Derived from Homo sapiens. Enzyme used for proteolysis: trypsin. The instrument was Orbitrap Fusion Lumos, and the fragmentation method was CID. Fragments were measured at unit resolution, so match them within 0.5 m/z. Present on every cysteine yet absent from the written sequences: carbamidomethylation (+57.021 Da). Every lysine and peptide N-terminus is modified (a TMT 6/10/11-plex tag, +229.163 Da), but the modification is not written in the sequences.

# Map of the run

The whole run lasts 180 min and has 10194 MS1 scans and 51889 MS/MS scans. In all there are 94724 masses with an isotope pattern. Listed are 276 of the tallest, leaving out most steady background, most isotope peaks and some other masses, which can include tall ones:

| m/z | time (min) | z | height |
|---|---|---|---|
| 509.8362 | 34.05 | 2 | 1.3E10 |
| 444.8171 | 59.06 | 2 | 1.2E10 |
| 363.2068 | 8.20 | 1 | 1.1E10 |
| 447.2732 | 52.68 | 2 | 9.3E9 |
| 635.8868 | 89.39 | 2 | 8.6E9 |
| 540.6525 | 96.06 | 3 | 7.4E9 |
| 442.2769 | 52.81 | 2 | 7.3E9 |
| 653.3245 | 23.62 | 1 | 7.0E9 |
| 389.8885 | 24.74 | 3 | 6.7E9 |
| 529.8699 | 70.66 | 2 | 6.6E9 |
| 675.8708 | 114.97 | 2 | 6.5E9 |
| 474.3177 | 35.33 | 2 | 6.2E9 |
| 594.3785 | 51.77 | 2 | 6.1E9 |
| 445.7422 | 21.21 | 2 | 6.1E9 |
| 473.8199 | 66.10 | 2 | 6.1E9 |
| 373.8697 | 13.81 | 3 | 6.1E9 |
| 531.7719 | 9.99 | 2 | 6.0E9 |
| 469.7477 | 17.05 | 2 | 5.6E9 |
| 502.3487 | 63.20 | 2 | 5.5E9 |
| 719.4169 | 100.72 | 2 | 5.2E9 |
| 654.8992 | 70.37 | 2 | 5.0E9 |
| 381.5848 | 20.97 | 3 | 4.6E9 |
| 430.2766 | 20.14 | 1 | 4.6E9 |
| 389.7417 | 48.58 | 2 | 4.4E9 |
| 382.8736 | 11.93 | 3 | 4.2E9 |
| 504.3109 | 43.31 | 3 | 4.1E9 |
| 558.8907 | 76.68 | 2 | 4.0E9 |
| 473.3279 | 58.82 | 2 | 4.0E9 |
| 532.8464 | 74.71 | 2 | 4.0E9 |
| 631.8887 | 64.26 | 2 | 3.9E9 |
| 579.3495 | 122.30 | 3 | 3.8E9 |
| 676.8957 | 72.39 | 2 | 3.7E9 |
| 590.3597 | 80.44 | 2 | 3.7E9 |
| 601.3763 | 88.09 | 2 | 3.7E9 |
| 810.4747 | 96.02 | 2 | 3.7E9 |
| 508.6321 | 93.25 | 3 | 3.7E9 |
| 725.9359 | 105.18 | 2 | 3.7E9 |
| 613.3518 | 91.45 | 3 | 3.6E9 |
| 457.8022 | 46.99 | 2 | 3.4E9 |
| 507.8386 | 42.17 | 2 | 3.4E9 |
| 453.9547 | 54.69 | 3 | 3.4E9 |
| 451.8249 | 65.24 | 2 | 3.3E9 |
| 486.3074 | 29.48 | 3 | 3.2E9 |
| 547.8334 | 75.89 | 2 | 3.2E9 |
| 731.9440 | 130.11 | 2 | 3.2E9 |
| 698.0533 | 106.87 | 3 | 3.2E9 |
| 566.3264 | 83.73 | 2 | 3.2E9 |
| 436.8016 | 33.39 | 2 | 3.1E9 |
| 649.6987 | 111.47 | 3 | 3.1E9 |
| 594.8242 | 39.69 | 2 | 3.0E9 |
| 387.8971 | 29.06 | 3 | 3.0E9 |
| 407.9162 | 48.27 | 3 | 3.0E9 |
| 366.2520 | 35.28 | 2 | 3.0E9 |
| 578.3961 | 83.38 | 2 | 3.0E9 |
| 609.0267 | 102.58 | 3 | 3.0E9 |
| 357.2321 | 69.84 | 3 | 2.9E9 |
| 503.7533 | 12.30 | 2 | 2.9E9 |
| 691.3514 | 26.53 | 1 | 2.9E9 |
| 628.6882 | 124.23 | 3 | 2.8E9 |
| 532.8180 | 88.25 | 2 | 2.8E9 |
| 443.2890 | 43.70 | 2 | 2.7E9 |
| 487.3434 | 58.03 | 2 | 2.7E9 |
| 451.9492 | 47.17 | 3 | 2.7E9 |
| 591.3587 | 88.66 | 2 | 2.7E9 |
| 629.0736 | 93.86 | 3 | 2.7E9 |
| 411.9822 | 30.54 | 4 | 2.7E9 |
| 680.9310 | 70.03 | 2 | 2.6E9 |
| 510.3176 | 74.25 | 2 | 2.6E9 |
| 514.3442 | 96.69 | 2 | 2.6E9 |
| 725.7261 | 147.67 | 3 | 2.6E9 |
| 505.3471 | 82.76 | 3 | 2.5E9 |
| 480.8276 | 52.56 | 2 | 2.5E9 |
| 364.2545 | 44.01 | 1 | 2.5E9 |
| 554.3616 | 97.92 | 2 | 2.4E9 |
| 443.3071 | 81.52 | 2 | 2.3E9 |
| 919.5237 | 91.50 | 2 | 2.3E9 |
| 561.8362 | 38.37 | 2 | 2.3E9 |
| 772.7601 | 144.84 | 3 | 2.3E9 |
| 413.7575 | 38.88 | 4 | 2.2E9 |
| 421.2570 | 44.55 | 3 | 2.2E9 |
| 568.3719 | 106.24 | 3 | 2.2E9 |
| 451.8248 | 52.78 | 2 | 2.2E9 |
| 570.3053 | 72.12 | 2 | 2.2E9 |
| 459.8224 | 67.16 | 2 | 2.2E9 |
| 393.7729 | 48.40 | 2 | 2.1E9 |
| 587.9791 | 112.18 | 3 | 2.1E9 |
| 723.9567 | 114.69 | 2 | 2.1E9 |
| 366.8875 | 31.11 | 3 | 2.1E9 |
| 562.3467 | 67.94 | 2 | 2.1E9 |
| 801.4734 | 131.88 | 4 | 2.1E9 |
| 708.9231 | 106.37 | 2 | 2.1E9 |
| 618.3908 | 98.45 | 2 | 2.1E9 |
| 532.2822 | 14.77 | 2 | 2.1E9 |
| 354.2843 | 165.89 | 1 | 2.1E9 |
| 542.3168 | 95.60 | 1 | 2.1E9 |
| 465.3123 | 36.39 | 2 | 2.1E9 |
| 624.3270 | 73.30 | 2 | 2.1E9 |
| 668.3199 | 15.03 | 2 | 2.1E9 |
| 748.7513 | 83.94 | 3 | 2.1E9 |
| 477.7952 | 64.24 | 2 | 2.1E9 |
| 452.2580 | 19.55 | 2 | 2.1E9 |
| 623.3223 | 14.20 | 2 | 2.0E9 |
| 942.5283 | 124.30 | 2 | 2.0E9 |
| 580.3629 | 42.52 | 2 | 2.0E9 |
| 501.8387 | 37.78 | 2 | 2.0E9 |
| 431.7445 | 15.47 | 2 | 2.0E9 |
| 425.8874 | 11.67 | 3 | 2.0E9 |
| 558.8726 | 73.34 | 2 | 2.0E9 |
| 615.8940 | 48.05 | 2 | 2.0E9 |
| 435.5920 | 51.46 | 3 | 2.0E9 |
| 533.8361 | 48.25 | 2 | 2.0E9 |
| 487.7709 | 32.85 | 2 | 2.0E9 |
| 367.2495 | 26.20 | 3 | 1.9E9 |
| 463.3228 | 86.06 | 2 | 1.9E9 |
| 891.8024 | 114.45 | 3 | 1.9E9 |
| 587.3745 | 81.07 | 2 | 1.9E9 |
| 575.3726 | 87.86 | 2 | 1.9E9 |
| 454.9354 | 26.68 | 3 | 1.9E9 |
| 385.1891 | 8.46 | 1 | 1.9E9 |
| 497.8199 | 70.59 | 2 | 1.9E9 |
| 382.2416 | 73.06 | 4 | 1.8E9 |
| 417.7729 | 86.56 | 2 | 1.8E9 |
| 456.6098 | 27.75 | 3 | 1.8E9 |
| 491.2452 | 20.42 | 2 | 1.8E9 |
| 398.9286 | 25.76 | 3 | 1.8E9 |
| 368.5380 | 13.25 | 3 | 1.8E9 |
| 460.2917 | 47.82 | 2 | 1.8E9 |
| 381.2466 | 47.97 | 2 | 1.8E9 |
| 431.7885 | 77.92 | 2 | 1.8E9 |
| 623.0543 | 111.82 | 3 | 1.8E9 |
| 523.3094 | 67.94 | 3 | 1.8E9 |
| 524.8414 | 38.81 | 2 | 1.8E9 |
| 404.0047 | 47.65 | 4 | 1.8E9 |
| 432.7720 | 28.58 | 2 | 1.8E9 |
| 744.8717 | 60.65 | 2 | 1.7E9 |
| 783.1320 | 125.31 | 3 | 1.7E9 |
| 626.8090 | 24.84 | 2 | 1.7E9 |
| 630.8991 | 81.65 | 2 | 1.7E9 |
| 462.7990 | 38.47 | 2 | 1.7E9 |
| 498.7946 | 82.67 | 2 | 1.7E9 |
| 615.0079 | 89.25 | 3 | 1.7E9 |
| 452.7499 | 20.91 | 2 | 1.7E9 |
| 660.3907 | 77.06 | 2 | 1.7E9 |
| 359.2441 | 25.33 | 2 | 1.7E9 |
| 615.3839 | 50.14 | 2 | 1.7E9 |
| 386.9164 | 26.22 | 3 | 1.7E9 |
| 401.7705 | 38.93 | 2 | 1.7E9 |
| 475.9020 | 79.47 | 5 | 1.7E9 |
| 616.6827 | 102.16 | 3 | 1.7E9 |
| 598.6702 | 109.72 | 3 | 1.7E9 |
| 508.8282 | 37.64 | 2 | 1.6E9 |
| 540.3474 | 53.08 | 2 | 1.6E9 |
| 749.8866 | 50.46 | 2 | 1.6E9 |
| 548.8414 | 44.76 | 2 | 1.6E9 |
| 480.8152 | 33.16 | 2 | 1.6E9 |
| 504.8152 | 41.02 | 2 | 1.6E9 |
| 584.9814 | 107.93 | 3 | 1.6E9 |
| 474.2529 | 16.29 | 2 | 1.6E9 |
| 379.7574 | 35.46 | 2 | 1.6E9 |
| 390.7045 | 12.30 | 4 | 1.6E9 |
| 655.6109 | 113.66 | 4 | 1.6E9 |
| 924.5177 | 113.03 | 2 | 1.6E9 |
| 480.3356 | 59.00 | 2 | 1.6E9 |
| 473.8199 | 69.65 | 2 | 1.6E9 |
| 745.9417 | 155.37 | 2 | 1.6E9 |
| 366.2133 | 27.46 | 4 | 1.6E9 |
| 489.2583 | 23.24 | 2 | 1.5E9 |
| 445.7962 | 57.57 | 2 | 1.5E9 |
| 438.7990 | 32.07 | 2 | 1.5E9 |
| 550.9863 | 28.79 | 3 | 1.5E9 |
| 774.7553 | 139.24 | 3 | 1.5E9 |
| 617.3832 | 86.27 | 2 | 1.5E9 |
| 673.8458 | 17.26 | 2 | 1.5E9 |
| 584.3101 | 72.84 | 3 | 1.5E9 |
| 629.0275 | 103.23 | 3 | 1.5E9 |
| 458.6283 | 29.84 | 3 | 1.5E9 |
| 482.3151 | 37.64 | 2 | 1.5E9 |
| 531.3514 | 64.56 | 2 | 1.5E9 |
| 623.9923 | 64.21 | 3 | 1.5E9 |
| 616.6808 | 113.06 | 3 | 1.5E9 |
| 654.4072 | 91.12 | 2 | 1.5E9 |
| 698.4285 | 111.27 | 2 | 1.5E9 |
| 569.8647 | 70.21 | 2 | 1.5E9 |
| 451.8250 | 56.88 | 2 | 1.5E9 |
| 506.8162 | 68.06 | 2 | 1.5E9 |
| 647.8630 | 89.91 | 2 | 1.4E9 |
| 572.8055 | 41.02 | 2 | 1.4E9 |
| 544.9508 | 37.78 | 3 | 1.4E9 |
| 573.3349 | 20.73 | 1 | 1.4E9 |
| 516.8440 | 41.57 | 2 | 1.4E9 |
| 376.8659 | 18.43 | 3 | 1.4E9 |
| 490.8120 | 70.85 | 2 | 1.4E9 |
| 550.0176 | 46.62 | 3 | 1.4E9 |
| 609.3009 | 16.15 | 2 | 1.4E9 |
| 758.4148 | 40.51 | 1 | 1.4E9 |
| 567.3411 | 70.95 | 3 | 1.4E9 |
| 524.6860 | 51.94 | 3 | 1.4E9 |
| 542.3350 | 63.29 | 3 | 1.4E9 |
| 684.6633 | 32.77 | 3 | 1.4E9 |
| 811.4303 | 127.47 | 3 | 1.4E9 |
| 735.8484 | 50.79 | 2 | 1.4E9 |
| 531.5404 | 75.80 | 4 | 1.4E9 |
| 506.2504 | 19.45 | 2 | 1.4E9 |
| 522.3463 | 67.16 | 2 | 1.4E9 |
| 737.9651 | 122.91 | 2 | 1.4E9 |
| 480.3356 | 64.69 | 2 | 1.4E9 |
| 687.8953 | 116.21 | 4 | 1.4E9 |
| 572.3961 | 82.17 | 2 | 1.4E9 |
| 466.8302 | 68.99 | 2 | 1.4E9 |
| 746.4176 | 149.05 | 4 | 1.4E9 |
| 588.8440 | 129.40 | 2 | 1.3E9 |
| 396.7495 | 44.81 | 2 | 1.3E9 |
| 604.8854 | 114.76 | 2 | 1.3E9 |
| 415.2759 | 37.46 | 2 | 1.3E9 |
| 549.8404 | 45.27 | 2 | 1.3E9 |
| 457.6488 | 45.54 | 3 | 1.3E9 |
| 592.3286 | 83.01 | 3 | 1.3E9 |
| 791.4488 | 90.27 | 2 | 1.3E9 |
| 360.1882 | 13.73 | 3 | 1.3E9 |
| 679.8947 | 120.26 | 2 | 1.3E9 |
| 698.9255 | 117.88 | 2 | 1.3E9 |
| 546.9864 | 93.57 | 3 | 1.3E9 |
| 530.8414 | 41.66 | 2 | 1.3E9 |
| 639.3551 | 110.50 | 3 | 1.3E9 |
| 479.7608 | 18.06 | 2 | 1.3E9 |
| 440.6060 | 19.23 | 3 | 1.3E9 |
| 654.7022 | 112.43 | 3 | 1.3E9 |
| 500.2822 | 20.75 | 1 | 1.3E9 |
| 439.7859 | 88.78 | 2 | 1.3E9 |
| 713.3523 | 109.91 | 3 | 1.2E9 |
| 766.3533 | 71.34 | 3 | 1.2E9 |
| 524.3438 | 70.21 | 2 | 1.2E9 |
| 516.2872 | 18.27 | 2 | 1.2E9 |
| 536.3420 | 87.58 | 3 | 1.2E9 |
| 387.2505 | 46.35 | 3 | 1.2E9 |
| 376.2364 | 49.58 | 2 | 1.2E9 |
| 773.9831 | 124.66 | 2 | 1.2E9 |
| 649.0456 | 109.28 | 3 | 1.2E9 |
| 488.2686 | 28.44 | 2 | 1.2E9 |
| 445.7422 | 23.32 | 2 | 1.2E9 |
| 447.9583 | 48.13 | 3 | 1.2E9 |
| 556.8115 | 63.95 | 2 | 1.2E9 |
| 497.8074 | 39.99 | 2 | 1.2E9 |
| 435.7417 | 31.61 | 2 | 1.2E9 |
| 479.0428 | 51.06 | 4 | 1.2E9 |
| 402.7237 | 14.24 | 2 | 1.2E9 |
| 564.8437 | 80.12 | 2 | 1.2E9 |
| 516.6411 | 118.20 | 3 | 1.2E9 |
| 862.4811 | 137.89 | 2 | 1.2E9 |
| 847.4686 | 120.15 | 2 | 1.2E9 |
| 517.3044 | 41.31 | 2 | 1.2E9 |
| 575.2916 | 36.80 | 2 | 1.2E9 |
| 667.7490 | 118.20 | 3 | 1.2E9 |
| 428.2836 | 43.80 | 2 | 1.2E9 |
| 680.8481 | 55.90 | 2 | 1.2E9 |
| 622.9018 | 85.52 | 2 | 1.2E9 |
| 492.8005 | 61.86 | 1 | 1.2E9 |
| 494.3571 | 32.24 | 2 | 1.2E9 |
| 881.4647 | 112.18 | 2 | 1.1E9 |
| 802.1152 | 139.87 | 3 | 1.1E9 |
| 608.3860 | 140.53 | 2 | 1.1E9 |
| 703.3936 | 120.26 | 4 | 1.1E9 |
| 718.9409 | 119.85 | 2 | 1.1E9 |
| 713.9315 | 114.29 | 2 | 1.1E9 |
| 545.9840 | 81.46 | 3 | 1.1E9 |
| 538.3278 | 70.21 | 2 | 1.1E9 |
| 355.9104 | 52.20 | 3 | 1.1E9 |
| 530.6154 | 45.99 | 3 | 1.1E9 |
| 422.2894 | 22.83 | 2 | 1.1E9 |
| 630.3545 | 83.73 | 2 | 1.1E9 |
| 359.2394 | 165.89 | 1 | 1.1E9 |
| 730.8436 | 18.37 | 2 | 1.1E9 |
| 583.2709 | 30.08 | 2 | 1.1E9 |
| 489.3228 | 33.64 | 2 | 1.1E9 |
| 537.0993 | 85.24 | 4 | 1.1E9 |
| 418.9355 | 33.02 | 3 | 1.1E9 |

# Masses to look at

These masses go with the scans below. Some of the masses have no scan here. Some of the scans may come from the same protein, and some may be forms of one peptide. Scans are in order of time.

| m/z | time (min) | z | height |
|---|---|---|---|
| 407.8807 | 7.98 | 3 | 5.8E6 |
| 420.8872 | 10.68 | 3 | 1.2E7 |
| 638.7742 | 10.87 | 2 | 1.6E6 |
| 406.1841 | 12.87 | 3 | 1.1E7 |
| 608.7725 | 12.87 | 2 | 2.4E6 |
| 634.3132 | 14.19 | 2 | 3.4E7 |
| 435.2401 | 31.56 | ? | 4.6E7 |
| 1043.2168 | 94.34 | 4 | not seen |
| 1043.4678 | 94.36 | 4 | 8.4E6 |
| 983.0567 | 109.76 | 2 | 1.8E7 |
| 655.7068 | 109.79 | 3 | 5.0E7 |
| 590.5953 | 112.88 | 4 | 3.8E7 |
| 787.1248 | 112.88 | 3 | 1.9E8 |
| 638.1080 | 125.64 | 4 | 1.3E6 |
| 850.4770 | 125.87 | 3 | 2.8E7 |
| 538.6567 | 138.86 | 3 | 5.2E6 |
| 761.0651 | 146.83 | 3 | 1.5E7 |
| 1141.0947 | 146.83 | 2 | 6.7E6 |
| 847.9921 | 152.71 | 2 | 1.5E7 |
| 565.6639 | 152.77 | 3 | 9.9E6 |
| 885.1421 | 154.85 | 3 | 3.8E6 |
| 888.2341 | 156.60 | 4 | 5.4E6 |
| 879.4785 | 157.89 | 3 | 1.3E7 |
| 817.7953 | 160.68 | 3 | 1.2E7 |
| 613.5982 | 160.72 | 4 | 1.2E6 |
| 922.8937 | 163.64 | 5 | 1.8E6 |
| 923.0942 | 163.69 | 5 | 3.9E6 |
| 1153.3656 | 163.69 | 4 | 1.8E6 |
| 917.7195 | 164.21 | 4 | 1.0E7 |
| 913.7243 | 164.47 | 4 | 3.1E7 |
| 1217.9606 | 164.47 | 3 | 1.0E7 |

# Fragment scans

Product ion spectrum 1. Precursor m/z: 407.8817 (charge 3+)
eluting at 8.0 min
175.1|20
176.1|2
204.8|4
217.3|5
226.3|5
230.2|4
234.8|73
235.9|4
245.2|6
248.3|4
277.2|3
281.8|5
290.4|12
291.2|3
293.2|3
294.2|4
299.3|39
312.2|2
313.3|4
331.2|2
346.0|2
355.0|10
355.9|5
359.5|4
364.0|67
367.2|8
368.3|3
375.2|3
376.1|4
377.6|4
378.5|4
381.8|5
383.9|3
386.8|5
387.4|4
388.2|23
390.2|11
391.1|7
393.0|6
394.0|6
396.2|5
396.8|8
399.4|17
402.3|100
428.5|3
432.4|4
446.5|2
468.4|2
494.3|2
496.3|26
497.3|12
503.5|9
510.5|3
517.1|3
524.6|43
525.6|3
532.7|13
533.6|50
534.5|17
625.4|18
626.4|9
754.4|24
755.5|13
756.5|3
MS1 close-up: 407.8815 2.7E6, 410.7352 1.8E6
Labelled peaks:
m/z 175.1: y1 +R
m/z 331.2: y2 +R
m/z 234.8: y3^2+ +H
m/z 299.3: y4^2+ +E
m/z 364.0: y5^2+ +E
m/z 367.2: b1 +H
m/z 496.3: b2 +E
m/z 625.4: b3 +E
m/z 754.4: b4 +E
m/z 524.6: b6^2+ +HR
m/z 626.4: b3 isotope
m/z 755.5: b4 isotope
Best match: HEEEHRR [98%]
Source protein: Paraspeckle component 1 (PSPC1, Q8WXF1)

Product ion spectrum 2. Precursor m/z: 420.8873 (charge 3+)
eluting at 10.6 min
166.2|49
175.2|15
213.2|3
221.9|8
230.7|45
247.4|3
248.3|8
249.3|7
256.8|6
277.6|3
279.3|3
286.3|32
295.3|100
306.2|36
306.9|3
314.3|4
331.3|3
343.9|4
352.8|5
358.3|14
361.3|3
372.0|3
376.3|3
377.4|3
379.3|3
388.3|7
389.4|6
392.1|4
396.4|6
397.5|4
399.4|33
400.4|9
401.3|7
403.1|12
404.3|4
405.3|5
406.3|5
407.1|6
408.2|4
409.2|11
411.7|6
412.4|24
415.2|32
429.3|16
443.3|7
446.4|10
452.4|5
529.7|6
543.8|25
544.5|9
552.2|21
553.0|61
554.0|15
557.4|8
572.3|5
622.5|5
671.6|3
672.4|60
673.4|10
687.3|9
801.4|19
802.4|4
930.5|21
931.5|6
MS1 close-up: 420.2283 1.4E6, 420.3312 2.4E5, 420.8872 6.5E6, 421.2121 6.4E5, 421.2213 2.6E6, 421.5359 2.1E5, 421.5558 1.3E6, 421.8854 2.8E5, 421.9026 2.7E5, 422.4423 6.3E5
Labelled peaks:
m/z 175.2: y1 +R
m/z 331.3: y2 +R
m/z 166.2: y2^2+
m/z 230.7: y3^2+ +E
m/z 295.3: y4^2+ +E
m/z 352.8: y5^2+ +D
m/z 452.4: y7^2+ +AQ
m/z 358.3: b1 +Q
m/z 429.3: b2 +A
m/z 557.4: b3 +Q
m/z 672.4: b4 +D
m/z 801.4: b5 +E
m/z 930.5: b6 +E
m/z 543.8: b7^2+ +R
m/z 314.3: y2-17
m/z 572.3: y4-17
m/z 286.3: y4-18^2+
m/z 687.3: y5-17
m/z 412.4: b2-17
m/z 415.2: parent-18^3+
m/z 673.4: b4 isotope
m/z 802.4: b5 isotope
m/z 931.5: b6 isotope
Best match: QAQDEERR [99%]
Source protein: Arf-GAP with SH3 domain, ANK repeat and PH domain-containing protein 2 (ASAP2, O43150)

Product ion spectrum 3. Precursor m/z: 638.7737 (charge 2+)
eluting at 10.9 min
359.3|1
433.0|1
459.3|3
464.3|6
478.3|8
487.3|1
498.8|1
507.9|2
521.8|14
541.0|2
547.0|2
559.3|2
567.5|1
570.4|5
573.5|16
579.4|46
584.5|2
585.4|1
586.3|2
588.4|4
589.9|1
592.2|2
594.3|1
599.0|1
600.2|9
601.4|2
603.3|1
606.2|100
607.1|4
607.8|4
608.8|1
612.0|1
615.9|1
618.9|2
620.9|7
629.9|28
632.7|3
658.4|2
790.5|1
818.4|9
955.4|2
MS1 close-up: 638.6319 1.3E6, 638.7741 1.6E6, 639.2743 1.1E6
Labelled peaks:
m/z 459.3: y4
m/z 658.4: b5
m/z 818.4: b6 +C
m/z 955.4: b7 +H
m/z 478.3: b7^2+
m/z 521.8: b8^2+ +S
m/z 579.4: b9^2+ +D
m/z 584.5: b4-17
m/z 629.9: parent-18^2+
m/z 585.4: b4-17 isotope
Best match: EQGGGCHSDT [99%]
Source protein: Frizzled-6 (FZD6, O60353)

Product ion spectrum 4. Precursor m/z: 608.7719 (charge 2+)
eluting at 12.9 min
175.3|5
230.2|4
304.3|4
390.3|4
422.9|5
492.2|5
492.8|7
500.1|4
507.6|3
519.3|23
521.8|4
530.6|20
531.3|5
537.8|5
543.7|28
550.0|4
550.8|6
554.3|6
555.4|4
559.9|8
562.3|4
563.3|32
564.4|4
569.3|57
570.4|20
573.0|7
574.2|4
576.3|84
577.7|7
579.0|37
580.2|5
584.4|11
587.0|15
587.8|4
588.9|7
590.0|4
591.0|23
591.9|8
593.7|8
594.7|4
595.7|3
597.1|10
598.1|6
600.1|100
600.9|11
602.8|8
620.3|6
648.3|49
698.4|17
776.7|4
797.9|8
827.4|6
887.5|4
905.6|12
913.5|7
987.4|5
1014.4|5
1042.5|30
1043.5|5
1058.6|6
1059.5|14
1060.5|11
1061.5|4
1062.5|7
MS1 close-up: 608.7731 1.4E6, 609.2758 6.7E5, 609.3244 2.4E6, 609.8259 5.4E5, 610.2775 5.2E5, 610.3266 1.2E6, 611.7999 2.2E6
Labelled peaks:
m/z 175.3: y1 +R
m/z 569.3: y4 +PCH
m/z 698.4: y5 +E
m/z 827.4: y6 +E
m/z 390.3: b1 +C
m/z 519.3: b2 +E
m/z 648.3: b3 +E
m/z 905.6: b5 +PC
m/z 1042.5: b6 +H
m/z 887.5: b5-18
m/z 620.3: a3
m/z 600.1: parent-18^2+
m/z 570.4: y4 isotope
m/z 1043.5: b6 isotope
Best match: CEEPCHR [95%]
Source protein: Transcriptional repressor NF-X1 (NFX1, Q12986)

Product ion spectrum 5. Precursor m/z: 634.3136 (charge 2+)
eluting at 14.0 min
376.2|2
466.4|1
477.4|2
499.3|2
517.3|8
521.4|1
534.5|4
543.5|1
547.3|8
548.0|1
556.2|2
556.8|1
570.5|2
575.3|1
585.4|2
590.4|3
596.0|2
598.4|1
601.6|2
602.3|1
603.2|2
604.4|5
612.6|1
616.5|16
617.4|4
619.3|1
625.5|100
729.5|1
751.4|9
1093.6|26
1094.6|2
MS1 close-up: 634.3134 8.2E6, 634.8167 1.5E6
Labelled peaks: no assignments
Best match: unknown

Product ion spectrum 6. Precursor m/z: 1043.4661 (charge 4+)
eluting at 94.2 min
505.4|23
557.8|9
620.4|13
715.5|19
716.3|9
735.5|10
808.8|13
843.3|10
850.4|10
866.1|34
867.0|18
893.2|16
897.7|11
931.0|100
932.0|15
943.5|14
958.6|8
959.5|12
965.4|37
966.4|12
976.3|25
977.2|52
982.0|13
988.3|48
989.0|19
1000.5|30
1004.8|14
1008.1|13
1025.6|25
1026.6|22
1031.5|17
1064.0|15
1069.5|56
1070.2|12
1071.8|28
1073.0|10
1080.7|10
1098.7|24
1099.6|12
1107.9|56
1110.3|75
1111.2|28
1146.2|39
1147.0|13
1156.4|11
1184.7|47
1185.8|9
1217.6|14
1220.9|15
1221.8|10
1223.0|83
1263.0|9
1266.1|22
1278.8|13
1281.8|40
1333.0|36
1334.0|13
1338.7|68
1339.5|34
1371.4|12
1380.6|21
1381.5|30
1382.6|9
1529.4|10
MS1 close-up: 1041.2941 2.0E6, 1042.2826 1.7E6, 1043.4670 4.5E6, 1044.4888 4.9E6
Labelled peaks:
m/z 505.4: y2 +EK
m/z 620.4: y3 +D
m/z 735.5: y4 +D
m/z 850.4: y5 +D
m/z 965.4: y6 +D
m/z 1080.7: y7 +D
m/z 1381.5: y9 +N(+0.98)W
m/z 977.2: y12^2+ +VKD
m/z 1220.9: y16^2+
m/z 1278.8: y17^2+ +D
m/z 1371.4: y19^2+ +GE
m/z 1529.4: y21^2+ +WE
m/z 1281.8: y31^3+
m/z 843.3: b9
m/z 958.6: b10 +D
m/z 557.8: b11^2+ +R
m/z 715.5: b13^2+ +WE
m/z 866.1: b16^2+ +GED
m/z 988.3: b18^2+ +ED
m/z 1069.5: b26^3+
m/z 1107.9: b27^3+ +D
m/z 1146.2: b28^3+ +D
m/z 1184.7: b29^3+ +D
m/z 1223.0: b30^3+ +D
m/z 1266.1: b31^3+ +E
m/z 1110.3: b20^2+ or y23^3+
m/z 966.4: y6 isotope
m/z 1382.6: y9 isotope
Best match: VGGGGTAGGDRWEGEDEDEDVKDN(+0.98)WDDDDDEK [15%]; VGGGGTAGGDRWEGEDEDEDVKDNWDDDDDEK selected as M+1 [10%]
Either deamidation, or the instrument picked a heavier isotope.
Source protein: Eukaryotic translation initiation factor 3 subunit J (EIF3J, O75822), if the peptide is right

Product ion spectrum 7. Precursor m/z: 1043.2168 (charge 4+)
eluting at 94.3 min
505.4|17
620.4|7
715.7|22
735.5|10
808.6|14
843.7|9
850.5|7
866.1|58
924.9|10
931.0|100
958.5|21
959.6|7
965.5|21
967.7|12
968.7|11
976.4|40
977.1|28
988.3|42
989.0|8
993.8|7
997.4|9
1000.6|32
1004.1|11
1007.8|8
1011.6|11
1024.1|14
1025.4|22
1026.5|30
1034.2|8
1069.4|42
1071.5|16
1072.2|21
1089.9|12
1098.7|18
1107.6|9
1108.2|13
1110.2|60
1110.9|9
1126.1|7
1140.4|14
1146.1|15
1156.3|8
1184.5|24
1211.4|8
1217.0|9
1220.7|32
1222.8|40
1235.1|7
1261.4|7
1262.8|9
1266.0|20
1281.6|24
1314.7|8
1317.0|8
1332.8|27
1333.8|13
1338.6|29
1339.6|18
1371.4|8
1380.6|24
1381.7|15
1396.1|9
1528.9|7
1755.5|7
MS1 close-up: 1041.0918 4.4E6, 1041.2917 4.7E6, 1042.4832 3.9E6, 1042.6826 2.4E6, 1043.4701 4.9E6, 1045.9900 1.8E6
Labelled peaks:
m/z 505.4: y2 +EK
m/z 620.4: y3 +D
m/z 735.5: y4 +D
m/z 850.5: y5 +D
m/z 965.5: y6 +D
m/z 1380.6: y9 +NWD
m/z 976.4: y12^2+ +VKD
m/z 1034.2: y13^2+ +D
m/z 1098.7: y14^2+ +E
m/z 1156.3: y15^2+ +D
m/z 1220.7: y16^2+ +E
m/z 1371.4: y19^2+ +GED
m/z 1528.9: y21^2+ +WE
m/z 1071.5: y22^3+ +R
m/z 1281.6: y31^3+
m/z 958.5: b10
m/z 715.7: b13^2+ +RWE
m/z 808.6: b15^2+ +GE
m/z 866.1: b16^2+ +D
m/z 988.3: b18^2+ +ED
m/z 1338.6: b22^2+
m/z 1396.1: b23^2+ +D
m/z 1069.4: b26^3+ +NWD
m/z 1146.1: b28^3+ +DD
m/z 1184.5: b29^3+ +D
m/z 1222.8: b30^3+ +D
m/z 1110.2: b20^2+ or y23^3+
m/z 959.6: b10 isotope
m/z 1381.7: y9 isotope
Best match: VGGGGTAGGDRWEGEDEDEDVKDNWDDDDDEK [99%]
Source protein: Eukaryotic translation initiation factor 3 subunit J (EIF3J, O75822)

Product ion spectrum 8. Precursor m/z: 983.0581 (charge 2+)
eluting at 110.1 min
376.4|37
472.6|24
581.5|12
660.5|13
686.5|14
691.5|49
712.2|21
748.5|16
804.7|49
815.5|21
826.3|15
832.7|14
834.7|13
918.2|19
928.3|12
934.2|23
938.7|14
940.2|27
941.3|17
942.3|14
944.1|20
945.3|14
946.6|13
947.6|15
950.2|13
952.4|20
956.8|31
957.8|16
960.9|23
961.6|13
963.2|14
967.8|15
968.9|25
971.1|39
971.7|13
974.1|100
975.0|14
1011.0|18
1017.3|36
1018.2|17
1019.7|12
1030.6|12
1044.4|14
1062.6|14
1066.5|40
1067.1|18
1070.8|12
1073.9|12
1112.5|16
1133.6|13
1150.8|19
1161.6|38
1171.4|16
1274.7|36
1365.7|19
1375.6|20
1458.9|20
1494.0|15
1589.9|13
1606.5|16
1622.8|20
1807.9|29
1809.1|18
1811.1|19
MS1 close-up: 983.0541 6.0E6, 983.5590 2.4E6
Labelled peaks:
m/z 376.4: y1 +K
m/z 691.5: y4 +TTL
m/z 804.7: y5 +I
m/z 1150.8: y8 +CSV
m/z 1365.7: y10 +NT
m/z 1622.8: y12 +EQ
m/z 815.5: b5
m/z 1062.6: b7 +CS
m/z 1161.6: b8 +V
m/z 1274.7: b9 +I
m/z 1589.9: b12 +TTL
m/z 1458.9: b11-18
m/z 686.5: a4
m/z 947.6: a6
m/z 974.1: parent-18^2+
Best match: LEQNTCSVITTLK [99%]
Source protein: WD repeat and FYVE domain-containing protein 1 (WDFY1, Q8IWB7)

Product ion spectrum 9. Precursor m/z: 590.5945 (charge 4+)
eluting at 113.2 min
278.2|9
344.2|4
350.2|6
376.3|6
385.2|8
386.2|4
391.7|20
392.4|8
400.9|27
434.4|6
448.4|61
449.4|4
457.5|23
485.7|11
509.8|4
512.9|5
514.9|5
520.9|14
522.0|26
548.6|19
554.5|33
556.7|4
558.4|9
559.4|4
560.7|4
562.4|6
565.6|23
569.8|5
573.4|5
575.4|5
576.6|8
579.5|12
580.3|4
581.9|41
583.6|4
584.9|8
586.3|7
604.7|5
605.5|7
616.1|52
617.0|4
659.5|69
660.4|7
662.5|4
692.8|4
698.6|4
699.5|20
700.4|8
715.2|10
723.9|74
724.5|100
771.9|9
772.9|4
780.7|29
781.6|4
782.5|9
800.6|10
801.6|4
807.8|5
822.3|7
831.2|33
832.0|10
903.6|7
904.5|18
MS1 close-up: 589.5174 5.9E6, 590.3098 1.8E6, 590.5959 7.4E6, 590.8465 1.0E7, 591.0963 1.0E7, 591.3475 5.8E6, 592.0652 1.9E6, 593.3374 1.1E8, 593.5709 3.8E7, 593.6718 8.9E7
Labelled peaks:
m/z 385.2: y3 +PLR
m/z 548.6: y4 +Y
m/z 659.5: y9^2+
m/z 723.9: y10^2+ +E
m/z 780.7: y11^2+ +L
m/z 520.9: y11^3+
m/z 831.2: y12^2+ +T
m/z 554.5: y12^3+
m/z 699.5: b5
m/z 800.6: b6 +T
m/z 400.9: b6^2+
m/z 457.5: b7^2+ +L
m/z 522.0: b8^2+ +E
m/z 565.6: b9^2+ +S
m/z 715.2: y10-18^2+
m/z 782.5: b6-18
m/z 616.1: y8^2+ or y14^3+
m/z 700.4: b5 isotope
m/z 801.6: b6 isotope
Best match: STPAITLESPDIKYPLR [99%]
Source protein: NADH-cytochrome b5 reductase 3 (CYB5R3, P00387)

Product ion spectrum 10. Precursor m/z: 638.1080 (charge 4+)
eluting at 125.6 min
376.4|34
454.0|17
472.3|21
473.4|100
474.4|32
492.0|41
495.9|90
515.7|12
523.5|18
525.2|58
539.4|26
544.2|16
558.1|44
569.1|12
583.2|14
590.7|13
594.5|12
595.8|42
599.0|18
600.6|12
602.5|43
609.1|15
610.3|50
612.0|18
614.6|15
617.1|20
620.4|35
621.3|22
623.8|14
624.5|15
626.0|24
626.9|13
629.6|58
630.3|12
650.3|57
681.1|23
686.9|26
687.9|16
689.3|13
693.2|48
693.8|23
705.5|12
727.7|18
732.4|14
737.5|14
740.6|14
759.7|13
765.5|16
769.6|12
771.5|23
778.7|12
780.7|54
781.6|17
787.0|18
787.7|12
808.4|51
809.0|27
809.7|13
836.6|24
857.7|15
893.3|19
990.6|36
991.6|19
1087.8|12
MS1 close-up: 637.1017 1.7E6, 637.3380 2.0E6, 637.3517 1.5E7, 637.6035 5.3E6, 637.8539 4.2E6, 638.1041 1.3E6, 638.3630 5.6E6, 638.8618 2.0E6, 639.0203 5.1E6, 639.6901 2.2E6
Labelled peaks:
m/z 376.4: y1 +K
m/z 473.4: y2 +P
m/z 602.5: y3 +E
m/z 765.5: y4 +Y
m/z 732.4: y11^2+
m/z 780.7: y12^2+ +P
m/z 472.3: b2 +QN
m/z 990.6: b7
m/z 836.6: b14^2+
m/z 893.3: b15^2+ +L
m/z 1087.8: b8 or b18^2+
m/z 474.4: y2 isotope
m/z 991.6: b7 isotope
Best match: QNPPPNLPPGSLVMLYEPK [99%]
Source protein: Schlafen family member 5 (SLFN5, Q08AF3)

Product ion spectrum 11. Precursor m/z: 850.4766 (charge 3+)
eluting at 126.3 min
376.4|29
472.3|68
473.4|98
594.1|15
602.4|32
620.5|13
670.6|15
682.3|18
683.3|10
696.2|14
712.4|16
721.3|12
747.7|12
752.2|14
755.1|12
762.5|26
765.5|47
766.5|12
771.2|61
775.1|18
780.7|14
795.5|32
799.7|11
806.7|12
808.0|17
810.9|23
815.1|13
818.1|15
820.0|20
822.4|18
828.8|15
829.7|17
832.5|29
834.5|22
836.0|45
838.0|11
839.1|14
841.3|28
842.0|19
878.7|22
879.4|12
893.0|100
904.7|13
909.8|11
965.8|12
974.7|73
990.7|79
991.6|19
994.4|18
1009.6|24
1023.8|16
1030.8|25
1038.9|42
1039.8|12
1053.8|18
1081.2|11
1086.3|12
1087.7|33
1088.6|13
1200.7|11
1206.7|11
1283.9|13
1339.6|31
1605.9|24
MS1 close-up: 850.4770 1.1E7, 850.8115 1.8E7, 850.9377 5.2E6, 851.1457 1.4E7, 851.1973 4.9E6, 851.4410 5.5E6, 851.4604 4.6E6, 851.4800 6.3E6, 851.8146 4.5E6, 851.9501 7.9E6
The same neutral mass as scan 10, in a different charge state. Shared peaks include that scan's b2, b7, b15^2+, y1, y2, y3, y4 and y12^2+.
Labelled peaks:
m/z 376.4: y1 +K
m/z 473.4: y2 +P
m/z 602.4: y3 +E
m/z 765.5: y4 +Y
m/z 878.7: y5 +L
m/z 1009.6: y6 +M
m/z 780.7: y12^2+
m/z 472.3: b2 +QN
m/z 990.7: b7
m/z 721.3: b12^2+
m/z 771.2: b13^2+ +V
m/z 893.0: b15^2+ +ML
m/z 974.7: b16^2+ +Y
m/z 712.4: b12-18^2+
m/z 965.8: b16-18^2+
m/z 1087.7: b8 or b18^2+
m/z 766.5: y4 isotope
Best match: QNPPPNLPPGSLVMLYEPK [99%]
Source protein: Schlafen family member 5 (SLFN5, Q08AF3)

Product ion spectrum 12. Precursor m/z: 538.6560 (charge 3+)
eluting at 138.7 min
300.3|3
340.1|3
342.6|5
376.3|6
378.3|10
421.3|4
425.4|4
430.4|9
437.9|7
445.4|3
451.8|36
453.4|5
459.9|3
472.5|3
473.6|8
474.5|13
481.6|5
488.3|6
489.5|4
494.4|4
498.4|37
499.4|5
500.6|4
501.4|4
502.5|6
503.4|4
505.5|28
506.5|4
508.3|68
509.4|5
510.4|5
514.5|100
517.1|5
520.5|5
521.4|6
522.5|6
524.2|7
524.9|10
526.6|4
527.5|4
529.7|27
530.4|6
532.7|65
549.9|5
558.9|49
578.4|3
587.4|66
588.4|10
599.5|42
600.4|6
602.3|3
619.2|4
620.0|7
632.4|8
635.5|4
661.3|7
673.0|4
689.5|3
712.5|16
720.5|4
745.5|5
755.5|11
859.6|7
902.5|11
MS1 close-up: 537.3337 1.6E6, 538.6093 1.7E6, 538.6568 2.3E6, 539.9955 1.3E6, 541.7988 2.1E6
Labelled peaks:
m/z 498.4: y4
m/z 599.5: y5 +T
m/z 712.5: y6 +L
m/z 859.6: y7 +F
m/z 430.4: y7^2+
m/z 514.5: y9^2+ +PA
m/z 488.3: b3 +NSG
m/z 587.4: b4 +V
m/z 755.5: b6 +PA
m/z 378.3: b6^2+
m/z 902.5: b7 +F
m/z 451.8: b7^2+
m/z 508.3: b8^2+ +L
m/z 558.9: b9^2+ +T
m/z 505.5: y9-18^2+
m/z 532.7: parent-18^3+
m/z 588.4: b4 isotope
m/z 600.4: y5 isotope
Best match: NSGVPAFLTPLLR [99%]
Source protein: Huntingtin (HTT, P42858)

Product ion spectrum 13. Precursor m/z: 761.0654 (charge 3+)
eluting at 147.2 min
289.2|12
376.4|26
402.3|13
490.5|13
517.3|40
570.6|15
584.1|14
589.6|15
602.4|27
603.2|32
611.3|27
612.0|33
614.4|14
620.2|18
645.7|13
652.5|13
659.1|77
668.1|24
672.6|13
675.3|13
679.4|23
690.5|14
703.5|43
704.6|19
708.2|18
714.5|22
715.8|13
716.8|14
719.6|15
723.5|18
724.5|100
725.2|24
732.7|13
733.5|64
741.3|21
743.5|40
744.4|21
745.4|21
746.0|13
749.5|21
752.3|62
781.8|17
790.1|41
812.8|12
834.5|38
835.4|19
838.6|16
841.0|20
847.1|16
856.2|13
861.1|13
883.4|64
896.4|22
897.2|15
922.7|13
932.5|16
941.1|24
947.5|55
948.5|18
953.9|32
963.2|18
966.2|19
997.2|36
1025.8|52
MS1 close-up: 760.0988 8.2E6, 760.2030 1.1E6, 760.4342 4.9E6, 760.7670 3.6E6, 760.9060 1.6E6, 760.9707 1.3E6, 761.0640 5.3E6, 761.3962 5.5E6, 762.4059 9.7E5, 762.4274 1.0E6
Labelled peaks:
m/z 289.2: y3 +GGR
m/z 402.3: y4 +I
m/z 517.3: y5 +D
m/z 703.5: y6 +W
m/z 834.5: y7 +M
m/z 947.5: y8 +I
m/z 732.7: y13^2+
m/z 690.5: b4
m/z 668.1: b11^2+
m/z 724.5: b12^2+ +I
m/z 790.1: b13^2+ +M
m/z 883.4: b14^2+ +W
m/z 997.2: b16^2+ +DI
m/z 1025.8: b17^2+ +G
m/z 602.4: b10-18^2+
m/z 659.1: b11-18^2+
m/z 704.6: y6 isotope
m/z 835.4: y7 isotope
m/z 948.5: y8 isotope
Best match: LLFSGASDNSIIMWDIGGR [90%]
Source protein: WD repeat and FYVE domain-containing protein 1 (WDFY1, Q8IWB7)

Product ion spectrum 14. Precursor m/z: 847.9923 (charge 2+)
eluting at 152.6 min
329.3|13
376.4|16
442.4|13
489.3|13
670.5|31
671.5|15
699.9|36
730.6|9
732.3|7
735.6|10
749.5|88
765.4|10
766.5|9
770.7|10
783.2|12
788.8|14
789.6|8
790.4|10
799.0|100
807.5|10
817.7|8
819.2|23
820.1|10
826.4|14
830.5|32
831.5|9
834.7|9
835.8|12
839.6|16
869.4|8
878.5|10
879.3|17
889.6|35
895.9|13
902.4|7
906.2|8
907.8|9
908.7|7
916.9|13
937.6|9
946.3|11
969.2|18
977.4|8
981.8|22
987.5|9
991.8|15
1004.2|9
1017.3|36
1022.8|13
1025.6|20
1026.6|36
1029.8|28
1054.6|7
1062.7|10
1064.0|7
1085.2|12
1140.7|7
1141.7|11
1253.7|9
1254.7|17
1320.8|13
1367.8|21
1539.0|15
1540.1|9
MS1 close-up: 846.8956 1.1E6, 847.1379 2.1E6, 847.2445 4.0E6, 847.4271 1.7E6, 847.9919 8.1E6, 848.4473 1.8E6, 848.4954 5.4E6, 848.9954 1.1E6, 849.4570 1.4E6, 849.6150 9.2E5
Labelled peaks:
m/z 376.4: y1 +K
m/z 765.4: y4 +MEE
m/z 878.5: y5 +L
m/z 1025.6: y6 +F
m/z 1140.7: y7 +D
m/z 1253.7: y8 +L
m/z 329.3: b1 +V
m/z 442.4: b2 +L
m/z 670.5: b4 +LD
m/z 817.7: b5 +F
m/z 671.5: b4 isotope
Best match: VLLDFLMEEK [99%]
Source protein: Gamma-tubulin complex component 2 (TUBGCP2, Q9BSJ2)

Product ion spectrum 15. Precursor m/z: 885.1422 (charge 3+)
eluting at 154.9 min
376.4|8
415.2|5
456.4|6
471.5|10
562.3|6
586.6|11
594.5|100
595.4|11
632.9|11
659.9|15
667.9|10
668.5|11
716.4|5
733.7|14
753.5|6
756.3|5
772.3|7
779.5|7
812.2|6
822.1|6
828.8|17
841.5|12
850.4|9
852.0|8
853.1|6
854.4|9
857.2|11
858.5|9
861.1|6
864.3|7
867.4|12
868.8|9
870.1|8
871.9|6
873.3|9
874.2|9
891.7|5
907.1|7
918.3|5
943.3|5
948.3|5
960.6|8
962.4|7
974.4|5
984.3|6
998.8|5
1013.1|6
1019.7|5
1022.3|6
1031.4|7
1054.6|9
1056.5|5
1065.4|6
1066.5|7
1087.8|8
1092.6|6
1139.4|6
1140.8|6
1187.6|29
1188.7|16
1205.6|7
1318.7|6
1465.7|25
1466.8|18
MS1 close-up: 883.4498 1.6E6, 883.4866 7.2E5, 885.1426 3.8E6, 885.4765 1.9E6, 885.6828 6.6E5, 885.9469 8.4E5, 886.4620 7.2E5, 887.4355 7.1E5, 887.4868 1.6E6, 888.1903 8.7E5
Labelled peaks:
m/z 376.4: y1 +K
m/z 1187.6: y8
m/z 594.5: y8^2+
m/z 667.9: y9^2+ +F
m/z 456.4: b2 +IL
m/z 471.5: b6^2+
m/z 1056.5: b7 +D
m/z 586.6: b8^2+ +D
m/z 1318.7: b9 +F
m/z 659.9: b9^2+
m/z 1465.7: b10 +F
m/z 733.7: b10^2+
m/z 1188.7: y8 isotope
m/z 1466.8: b10 isotope
Best match: ILPQFLDDFFPPQDIM(+15.99)NK selected as M+1 [80%]
Source protein: Huntingtin (HTT, P42858), if the peptide is right

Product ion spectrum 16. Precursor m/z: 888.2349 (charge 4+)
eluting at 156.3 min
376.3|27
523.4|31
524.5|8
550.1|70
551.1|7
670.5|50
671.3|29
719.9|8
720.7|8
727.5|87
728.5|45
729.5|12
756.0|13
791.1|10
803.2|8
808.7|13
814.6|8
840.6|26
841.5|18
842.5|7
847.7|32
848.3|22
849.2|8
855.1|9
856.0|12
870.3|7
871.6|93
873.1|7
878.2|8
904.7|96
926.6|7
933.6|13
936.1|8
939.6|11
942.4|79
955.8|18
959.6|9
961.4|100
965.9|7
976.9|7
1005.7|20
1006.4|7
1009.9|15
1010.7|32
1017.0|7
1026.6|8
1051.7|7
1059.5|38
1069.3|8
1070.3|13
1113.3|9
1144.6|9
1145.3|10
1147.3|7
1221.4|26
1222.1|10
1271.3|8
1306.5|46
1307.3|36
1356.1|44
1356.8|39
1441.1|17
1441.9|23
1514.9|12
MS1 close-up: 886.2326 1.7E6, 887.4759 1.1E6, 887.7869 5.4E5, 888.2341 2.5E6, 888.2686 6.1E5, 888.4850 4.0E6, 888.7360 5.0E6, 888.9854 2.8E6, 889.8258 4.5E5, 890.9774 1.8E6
Labelled peaks:
m/z 376.3: y1 +K
m/z 523.4: y2 +F
m/z 670.5: y3 +F
m/z 727.5: y4 +G
m/z 840.6: y5 +I
m/z 939.6: y6 +V
m/z 1010.7: y7 +A
m/z 550.1: b9^2+
m/z 719.9: b13^2+
m/z 791.1: b15^2+ +AA
m/z 955.8: b18^2+ +ESL
m/z 1113.3: b21^2+ +VES
m/z 1221.4: b23^2+ +SE
m/z 1306.5: b25^2+ +VA
m/z 1356.1: b26^2+ +V
m/z 1441.1: b28^2+ +IG
m/z 524.5: y2 isotope
m/z 728.5: y4 isotope
m/z 841.5: y5 isotope
Best match: RTGPAATTLPDGAAAESLVESSEVAVIGFFK [99%]
Source protein: Protein disulfide-isomerase (P4HB, P07237)

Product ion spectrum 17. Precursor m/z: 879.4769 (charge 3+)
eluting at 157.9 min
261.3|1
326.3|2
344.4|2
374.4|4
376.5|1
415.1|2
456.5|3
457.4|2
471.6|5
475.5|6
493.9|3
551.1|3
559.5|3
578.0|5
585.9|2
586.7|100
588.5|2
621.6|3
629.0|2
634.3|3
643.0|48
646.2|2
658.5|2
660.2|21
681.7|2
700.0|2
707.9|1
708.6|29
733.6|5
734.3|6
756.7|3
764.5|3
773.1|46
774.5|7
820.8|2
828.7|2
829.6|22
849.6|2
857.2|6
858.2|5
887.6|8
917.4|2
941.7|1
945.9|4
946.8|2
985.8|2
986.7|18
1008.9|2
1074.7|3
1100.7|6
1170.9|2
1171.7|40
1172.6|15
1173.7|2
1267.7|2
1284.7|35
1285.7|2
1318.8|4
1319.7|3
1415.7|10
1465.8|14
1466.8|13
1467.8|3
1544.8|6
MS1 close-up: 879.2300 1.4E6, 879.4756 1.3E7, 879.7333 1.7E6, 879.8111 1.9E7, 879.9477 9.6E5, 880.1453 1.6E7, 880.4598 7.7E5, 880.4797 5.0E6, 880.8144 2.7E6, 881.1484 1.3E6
Labelled peaks:
m/z 1074.7: y7
m/z 828.7: b5
m/z 773.1: b11-18^2+
m/z 586.7: y8^2+ or b8^2+
m/z 660.2: y9^2+ or b9^2+
m/z 1171.7: y8 or b8
m/z 1465.8: y10 or b10
Best match: ILPQFLDDFFPPQDIMNK [99%]
Source protein: Huntingtin (HTT, P42858)

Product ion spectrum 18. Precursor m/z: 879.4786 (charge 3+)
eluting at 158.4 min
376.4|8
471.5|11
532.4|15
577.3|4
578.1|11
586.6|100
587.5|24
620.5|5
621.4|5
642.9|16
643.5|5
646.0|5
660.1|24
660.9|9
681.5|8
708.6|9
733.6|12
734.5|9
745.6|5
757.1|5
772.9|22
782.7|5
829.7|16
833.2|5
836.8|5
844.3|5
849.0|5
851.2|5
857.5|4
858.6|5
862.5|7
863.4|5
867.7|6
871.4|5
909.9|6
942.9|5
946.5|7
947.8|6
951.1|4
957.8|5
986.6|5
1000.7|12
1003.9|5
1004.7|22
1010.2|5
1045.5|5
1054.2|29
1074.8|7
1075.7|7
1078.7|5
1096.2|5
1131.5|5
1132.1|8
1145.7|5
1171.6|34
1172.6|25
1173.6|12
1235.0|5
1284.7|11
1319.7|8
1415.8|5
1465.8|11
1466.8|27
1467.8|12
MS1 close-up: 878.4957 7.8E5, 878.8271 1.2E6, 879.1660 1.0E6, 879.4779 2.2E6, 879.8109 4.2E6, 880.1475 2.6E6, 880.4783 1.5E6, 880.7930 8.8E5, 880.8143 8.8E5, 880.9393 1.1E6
Labelled peaks:
m/z 376.4: y1 +K
m/z 734.5: y4 +IMN
m/z 681.5: b4
m/z 471.5: b6^2+ +FL
m/z 772.9: b11-18^2+
m/z 586.6: y8^2+ or b8^2+
m/z 660.1: y9^2+ or b9^2+
m/z 733.6: y10^2+ or b10^2+
m/z 1171.6: y8 or b8
m/z 1465.8: y10 or b10
Best match: ILPQFLDDFFPPQDIMNK [90%]
Source protein: Huntingtin (HTT, P42858)

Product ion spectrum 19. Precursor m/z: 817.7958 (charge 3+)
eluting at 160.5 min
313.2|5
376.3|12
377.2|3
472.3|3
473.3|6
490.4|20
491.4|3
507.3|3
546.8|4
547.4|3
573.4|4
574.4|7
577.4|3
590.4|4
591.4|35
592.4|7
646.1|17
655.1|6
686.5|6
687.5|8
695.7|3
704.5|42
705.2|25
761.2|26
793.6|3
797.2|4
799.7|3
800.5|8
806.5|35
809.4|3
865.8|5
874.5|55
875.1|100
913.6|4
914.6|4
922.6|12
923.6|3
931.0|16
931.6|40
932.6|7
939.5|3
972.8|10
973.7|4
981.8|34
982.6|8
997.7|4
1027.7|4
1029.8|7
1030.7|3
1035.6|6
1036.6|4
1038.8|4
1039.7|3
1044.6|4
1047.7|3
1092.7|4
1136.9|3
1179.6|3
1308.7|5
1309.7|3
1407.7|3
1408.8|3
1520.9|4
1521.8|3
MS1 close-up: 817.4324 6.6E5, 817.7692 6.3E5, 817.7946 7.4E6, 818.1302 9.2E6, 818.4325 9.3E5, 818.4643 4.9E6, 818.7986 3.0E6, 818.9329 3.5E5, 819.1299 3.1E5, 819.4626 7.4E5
Labelled peaks:
m/z 376.3: y1 +K
m/z 490.4: y2 +N
m/z 591.4: y3 +T
m/z 704.5: y4 +L
m/z 931.6: y6 +NL
m/z 1044.6: y7 +L
m/z 577.4: b3 +SFL
m/z 793.6: b5 +SE
m/z 1035.6: b7 +EL
m/z 1092.7: b8 +G
m/z 1179.6: b9 +S
m/z 590.4: b9^2+
m/z 1308.7: b10 +E
m/z 1407.7: b11 +V
m/z 1520.9: b12 +L
m/z 761.2: b12^2+
m/z 874.5: b14^2+ +NL
m/z 931.0: b15^2+ +L
m/z 981.8: b16^2+ +T
m/z 1038.8: b17^2+ +N
m/z 472.3: y2-18
m/z 473.3: y2-17
m/z 573.4: y3-18
m/z 574.4: y3-17
m/z 686.5: y4-18
m/z 687.5: y4-17
m/z 800.5: y5-17
m/z 913.6: y6-18
m/z 914.6: y6-17
m/z 1027.7: y7-17
m/z 646.1: b10-18^2+
m/z 972.8: b16-18^2+
m/z 377.2: y1 isotope
m/z 491.4: y2 isotope
m/z 592.4: y3 isotope
m/z 932.6: y6 isotope
m/z 1036.6: b7 isotope
m/z 1309.7: b10 isotope
m/z 1408.8: b11 isotope
m/z 1521.8: b12 isotope
Best match: SFLSEELGSEVLNLLTNK [99%]
Source protein: Schlafen family member 5 (SLFN5, Q08AF3)

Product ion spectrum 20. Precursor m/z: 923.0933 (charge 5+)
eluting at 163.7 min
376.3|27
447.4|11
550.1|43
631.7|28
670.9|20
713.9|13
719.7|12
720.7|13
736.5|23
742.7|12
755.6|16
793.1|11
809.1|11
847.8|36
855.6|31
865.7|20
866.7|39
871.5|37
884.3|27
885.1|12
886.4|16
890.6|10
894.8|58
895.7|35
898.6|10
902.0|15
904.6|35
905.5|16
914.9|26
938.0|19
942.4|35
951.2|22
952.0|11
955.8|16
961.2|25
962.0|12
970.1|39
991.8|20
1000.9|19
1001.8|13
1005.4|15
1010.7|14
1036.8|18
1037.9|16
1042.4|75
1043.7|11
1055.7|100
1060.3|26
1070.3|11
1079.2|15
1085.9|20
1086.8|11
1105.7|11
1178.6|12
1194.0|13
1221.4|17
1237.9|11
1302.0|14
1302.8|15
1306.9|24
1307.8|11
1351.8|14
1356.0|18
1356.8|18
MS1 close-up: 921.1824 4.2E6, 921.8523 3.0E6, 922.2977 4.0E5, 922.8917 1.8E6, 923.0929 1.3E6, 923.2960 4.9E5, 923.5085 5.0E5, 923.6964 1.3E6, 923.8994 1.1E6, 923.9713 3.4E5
Labelled peaks:
m/z 376.3: y1 +K
m/z 447.4: y2 +A
m/z 736.5: y5 +SDS
m/z 865.7: y6 +E
m/z 894.8: y12^2+
m/z 951.2: y13^2+ +I
m/z 1000.9: y14^2+ +V
m/z 1085.9: y16^2+ +VA
m/z 1194.0: y18^2+ +SE
m/z 1302.0: y20^2+ +ES
m/z 550.1: b9^2+
m/z 855.6: b16^2+
m/z 955.8: b18^2+ +SL
m/z 1005.4: b19^2+ +V
m/z 1221.4: b23^2+
m/z 1356.0: b26^2+ +VAV
m/z 755.6: b14^2+ or a6
Best match: RTGPAATTLPDGAAAESLVESSEVAVIGFFKDVESDSAK selected as M+1 [99%]
Source protein: Protein disulfide-isomerase (P4HB, P07237)

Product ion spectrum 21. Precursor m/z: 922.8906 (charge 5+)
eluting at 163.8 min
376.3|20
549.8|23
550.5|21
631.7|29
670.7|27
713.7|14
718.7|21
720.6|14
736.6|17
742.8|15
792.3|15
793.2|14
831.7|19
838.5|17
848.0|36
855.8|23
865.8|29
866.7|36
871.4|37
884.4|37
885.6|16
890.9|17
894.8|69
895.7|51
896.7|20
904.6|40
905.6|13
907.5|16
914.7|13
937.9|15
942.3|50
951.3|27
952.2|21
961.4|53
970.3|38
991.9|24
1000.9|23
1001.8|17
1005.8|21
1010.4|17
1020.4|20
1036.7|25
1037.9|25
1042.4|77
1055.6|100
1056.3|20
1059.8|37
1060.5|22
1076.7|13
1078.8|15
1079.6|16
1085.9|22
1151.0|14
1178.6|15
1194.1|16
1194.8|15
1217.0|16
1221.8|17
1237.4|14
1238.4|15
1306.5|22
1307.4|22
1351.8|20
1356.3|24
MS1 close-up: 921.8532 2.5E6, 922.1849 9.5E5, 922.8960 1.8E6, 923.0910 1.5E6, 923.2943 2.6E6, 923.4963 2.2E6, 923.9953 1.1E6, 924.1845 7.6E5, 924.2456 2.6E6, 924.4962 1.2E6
Compared with scan 16, this peptide measures about 1060.51 Da heavier. Recurring here: scan 16's b9^2+, b25^2+ and y1.
Labelled peaks:
m/z 376.3: y1 +K
m/z 736.6: y5
m/z 1079.6: y8 +DVE
m/z 894.8: y12^2+
m/z 1237.4: y19^2+
m/z 884.4: b7
m/z 549.8: b9^2+ +TL
m/z 855.8: b16^2+
m/z 1306.5: b25^2+
m/z 885.6: b7 isotope
Best match: RTGPAATTLPDGAAAESLVESSEVAVIGFFKDVESDSAK [90%]
Source protein: Protein disulfide-isomerase (P4HB, P07237)

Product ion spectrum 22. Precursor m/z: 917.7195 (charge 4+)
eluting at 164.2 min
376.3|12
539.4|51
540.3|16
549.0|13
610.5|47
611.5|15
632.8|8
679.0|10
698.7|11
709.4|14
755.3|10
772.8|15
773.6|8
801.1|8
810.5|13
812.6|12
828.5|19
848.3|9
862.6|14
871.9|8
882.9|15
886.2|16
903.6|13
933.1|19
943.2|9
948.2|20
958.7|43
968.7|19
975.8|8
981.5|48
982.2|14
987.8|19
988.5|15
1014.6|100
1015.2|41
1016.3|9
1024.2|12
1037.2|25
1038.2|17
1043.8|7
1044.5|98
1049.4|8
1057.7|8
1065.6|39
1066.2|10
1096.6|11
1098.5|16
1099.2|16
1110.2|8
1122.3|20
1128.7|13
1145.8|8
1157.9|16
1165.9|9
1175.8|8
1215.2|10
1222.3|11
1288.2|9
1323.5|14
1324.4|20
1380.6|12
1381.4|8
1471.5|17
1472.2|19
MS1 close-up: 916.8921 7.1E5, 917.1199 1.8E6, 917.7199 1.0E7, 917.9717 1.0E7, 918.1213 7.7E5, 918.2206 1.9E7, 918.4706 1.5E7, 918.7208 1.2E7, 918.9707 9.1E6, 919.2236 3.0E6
Labelled peaks:
m/z 376.3: y1 +K
m/z 539.4: y2 +Y
m/z 610.5: y3 +A
m/z 709.4: y4 +V
m/z 1324.4: y21^2+
m/z 632.8: b9^2+
m/z 755.3: b11^2+ +ML
m/z 812.6: b12^2+ +D
m/z 886.2: b13^2+ +M(+15.99)
m/z 988.5: b15^2+ +GF
m/z 1380.6: b22^2+
m/z 540.3: y2 isotope
m/z 611.5: y3 isotope
Best match: HVVLDEVDQMLDM(+15.99)GFADQVEEILSVAYK [85%]; HVVLDEVDQM(+15.99)LDMGFADQVEEILSVAYK [5%]
The fragments leave the site open.
Source protein: Nucleolar RNA helicase 2 (DDX21, Q9NR30)

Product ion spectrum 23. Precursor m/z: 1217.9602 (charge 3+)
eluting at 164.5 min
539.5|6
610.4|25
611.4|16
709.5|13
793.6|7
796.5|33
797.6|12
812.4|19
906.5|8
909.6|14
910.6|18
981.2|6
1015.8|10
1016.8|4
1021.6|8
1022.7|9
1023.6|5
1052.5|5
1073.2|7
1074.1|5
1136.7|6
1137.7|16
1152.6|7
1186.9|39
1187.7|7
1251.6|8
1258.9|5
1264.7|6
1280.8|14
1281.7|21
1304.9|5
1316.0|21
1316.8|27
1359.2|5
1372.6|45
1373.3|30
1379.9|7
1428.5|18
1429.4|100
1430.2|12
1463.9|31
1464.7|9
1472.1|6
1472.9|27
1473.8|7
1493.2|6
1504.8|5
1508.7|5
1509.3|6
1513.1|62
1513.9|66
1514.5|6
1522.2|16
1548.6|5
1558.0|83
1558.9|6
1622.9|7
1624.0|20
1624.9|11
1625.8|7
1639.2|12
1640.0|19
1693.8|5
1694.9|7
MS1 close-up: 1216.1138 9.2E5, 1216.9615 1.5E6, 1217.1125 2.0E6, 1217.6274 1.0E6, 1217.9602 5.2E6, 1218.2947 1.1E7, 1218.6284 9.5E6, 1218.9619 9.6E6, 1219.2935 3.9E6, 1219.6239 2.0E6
Relative to scan 22, this peptide measures about 15.99 Da lighter. The peaks in common include that scan's y2, y3 and y4. Shifted by that mass, divided by the ion's charge: that scan's b22^2+ to 1372.6.
Labelled peaks:
m/z 539.5: y2 +YK
m/z 610.4: y3 +A
m/z 709.5: y4 +V
m/z 796.5: y5 +S
m/z 909.6: y6 +L
m/z 1022.7: y7 +I
m/z 1280.8: y9 +EE
m/z 1379.9: y10 +V
m/z 1622.9: y12 +DQ
m/z 1258.9: y20^2+
m/z 1430.2: y23^2+ +EVD
m/z 793.6: b5
m/z 1021.6: b7 +EV
m/z 1136.7: b8 +D
m/z 1264.7: b9 +Q
m/z 1624.0: b12 +MLD
m/z 906.5: b14^2+ +MG
m/z 1015.8: b16^2+ +FA
m/z 1186.9: b19^2+ +DQV
m/z 1372.6: b22^2+ +EEI
m/z 1428.5: b23^2+ +L
m/z 1522.2: b25^2+ +SV
m/z 1639.2: b27^2+ +AY
m/z 1513.1: b25-18^2+
m/z 812.4: b12^2+ or y12^2+
m/z 1316.0: b21^2+ or y21^2+
m/z 797.6: y5 isotope
m/z 1023.6: y7 isotope
m/z 1624.9: b12 isotope
Best match: HVVLDEVDQMLDMGFADQVEEILSVAYK [99%]
Source protein: Nucleolar RNA helicase 2 (DDX21, Q9NR30)

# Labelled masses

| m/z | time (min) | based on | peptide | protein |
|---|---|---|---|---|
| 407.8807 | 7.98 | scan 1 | HEEEHRR | PSPC1 |
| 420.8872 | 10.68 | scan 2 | QAQDEERR | ASAP2 |
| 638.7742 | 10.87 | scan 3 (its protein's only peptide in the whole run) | EQGGGCHSDT | FZD6 (rests on one peptide) |
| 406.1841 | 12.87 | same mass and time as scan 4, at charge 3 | CEEPCHR | NFX1 |
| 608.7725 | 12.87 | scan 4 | CEEPCHR | NFX1 |
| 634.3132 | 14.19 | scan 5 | no label | - |
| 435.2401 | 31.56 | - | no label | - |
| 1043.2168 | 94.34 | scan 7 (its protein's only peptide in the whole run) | VGGGGTAGGDRWEGEDEDEDVKDNWDDDDDEK | EIF3J (rests on one peptide) |
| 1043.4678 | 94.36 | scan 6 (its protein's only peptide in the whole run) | VGGGGTAGGDRWEGEDEDEDVKDN(+0.98)WDDDDDEK (only a guess) | EIF3J, if the peptide is right (rests on one peptide) |
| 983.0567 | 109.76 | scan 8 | LEQNTCSVITTLK | WDFY1 |
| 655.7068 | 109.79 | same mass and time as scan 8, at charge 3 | LEQNTCSVITTLK | WDFY1 |
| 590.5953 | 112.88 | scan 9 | STPAITLESPDIKYPLR | CYB5R3 |
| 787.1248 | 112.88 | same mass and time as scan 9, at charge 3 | STPAITLESPDIKYPLR | CYB5R3 |
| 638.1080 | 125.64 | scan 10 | QNPPPNLPPGSLVMLYEPK | SLFN5 |
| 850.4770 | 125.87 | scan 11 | QNPPPNLPPGSLVMLYEPK | SLFN5 |
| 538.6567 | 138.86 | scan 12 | NSGVPAFLTPLLR | HTT |
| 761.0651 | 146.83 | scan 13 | LLFSGASDNSIIMWDIGGR | WDFY1 |
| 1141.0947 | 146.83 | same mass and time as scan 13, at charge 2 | LLFSGASDNSIIMWDIGGR | WDFY1 |
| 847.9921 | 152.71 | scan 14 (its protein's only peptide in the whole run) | VLLDFLMEEK | TUBGCP2 (rests on one peptide) |
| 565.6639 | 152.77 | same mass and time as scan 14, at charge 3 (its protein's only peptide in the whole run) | VLLDFLMEEK | TUBGCP2 (rests on one peptide) |
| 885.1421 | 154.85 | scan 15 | ILPQFLDDFFPPQDIM(+15.99)NK selected as M+1 (uncertain) | HTT, if the peptide is right |
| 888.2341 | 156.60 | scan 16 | RTGPAATTLPDGAAAESLVESSEVAVIGFFK | P4HB |
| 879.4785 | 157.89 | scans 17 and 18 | ILPQFLDDFFPPQDIMNK | HTT |
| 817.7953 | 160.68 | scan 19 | SFLSEELGSEVLNLLTNK | SLFN5 |
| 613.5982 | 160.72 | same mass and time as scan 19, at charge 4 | SFLSEELGSEVLNLLTNK | SLFN5 |
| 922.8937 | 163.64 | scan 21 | RTGPAATTLPDGAAAESLVESSEVAVIGFFKDVESDSAK | P4HB |
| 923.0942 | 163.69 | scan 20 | RTGPAATTLPDGAAAESLVESSEVAVIGFFKDVESDSAK selected as M+1 | P4HB |
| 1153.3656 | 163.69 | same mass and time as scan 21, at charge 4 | RTGPAATTLPDGAAAESLVESSEVAVIGFFKDVESDSAK | P4HB |
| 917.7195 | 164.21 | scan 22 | HVVLDEVDQMLDM(+15.99)GFADQVEEILSVAYK (site uncertain) | DDX21 |
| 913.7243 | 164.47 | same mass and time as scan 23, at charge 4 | HVVLDEVDQMLDMGFADQVEEILSVAYK | DDX21 |
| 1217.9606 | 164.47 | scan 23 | HVVLDEVDQMLDMGFADQVEEILSVAYK | DDX21 |

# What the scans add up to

- Scans 8 and 13: 2 peptides of WD repeat and FYVE domain-containing protein 1 (WDFY1, Q8IWB7). These scans cover residues 184-196 and 213-231 of its 410 residues.
- Scans 10, 11 and 19: 2 peptides of Schlafen family member 5 (SLFN5, Q08AF3). These scans cover residues 542-559 and 731-749 of its 891 residues.
- Scans 12, 17 and 18: 2 peptides of Huntingtin (HTT, P42858). These scans cover residues 2381-2393 and 2979-2996 of its 3142 residues. Scan 15 may belong here too.
- Scans 16, 20 and 21: 2 peptides of Protein disulfide-isomerase (P4HB, P07237). These scans cover residues 132-170 of its 508 residues.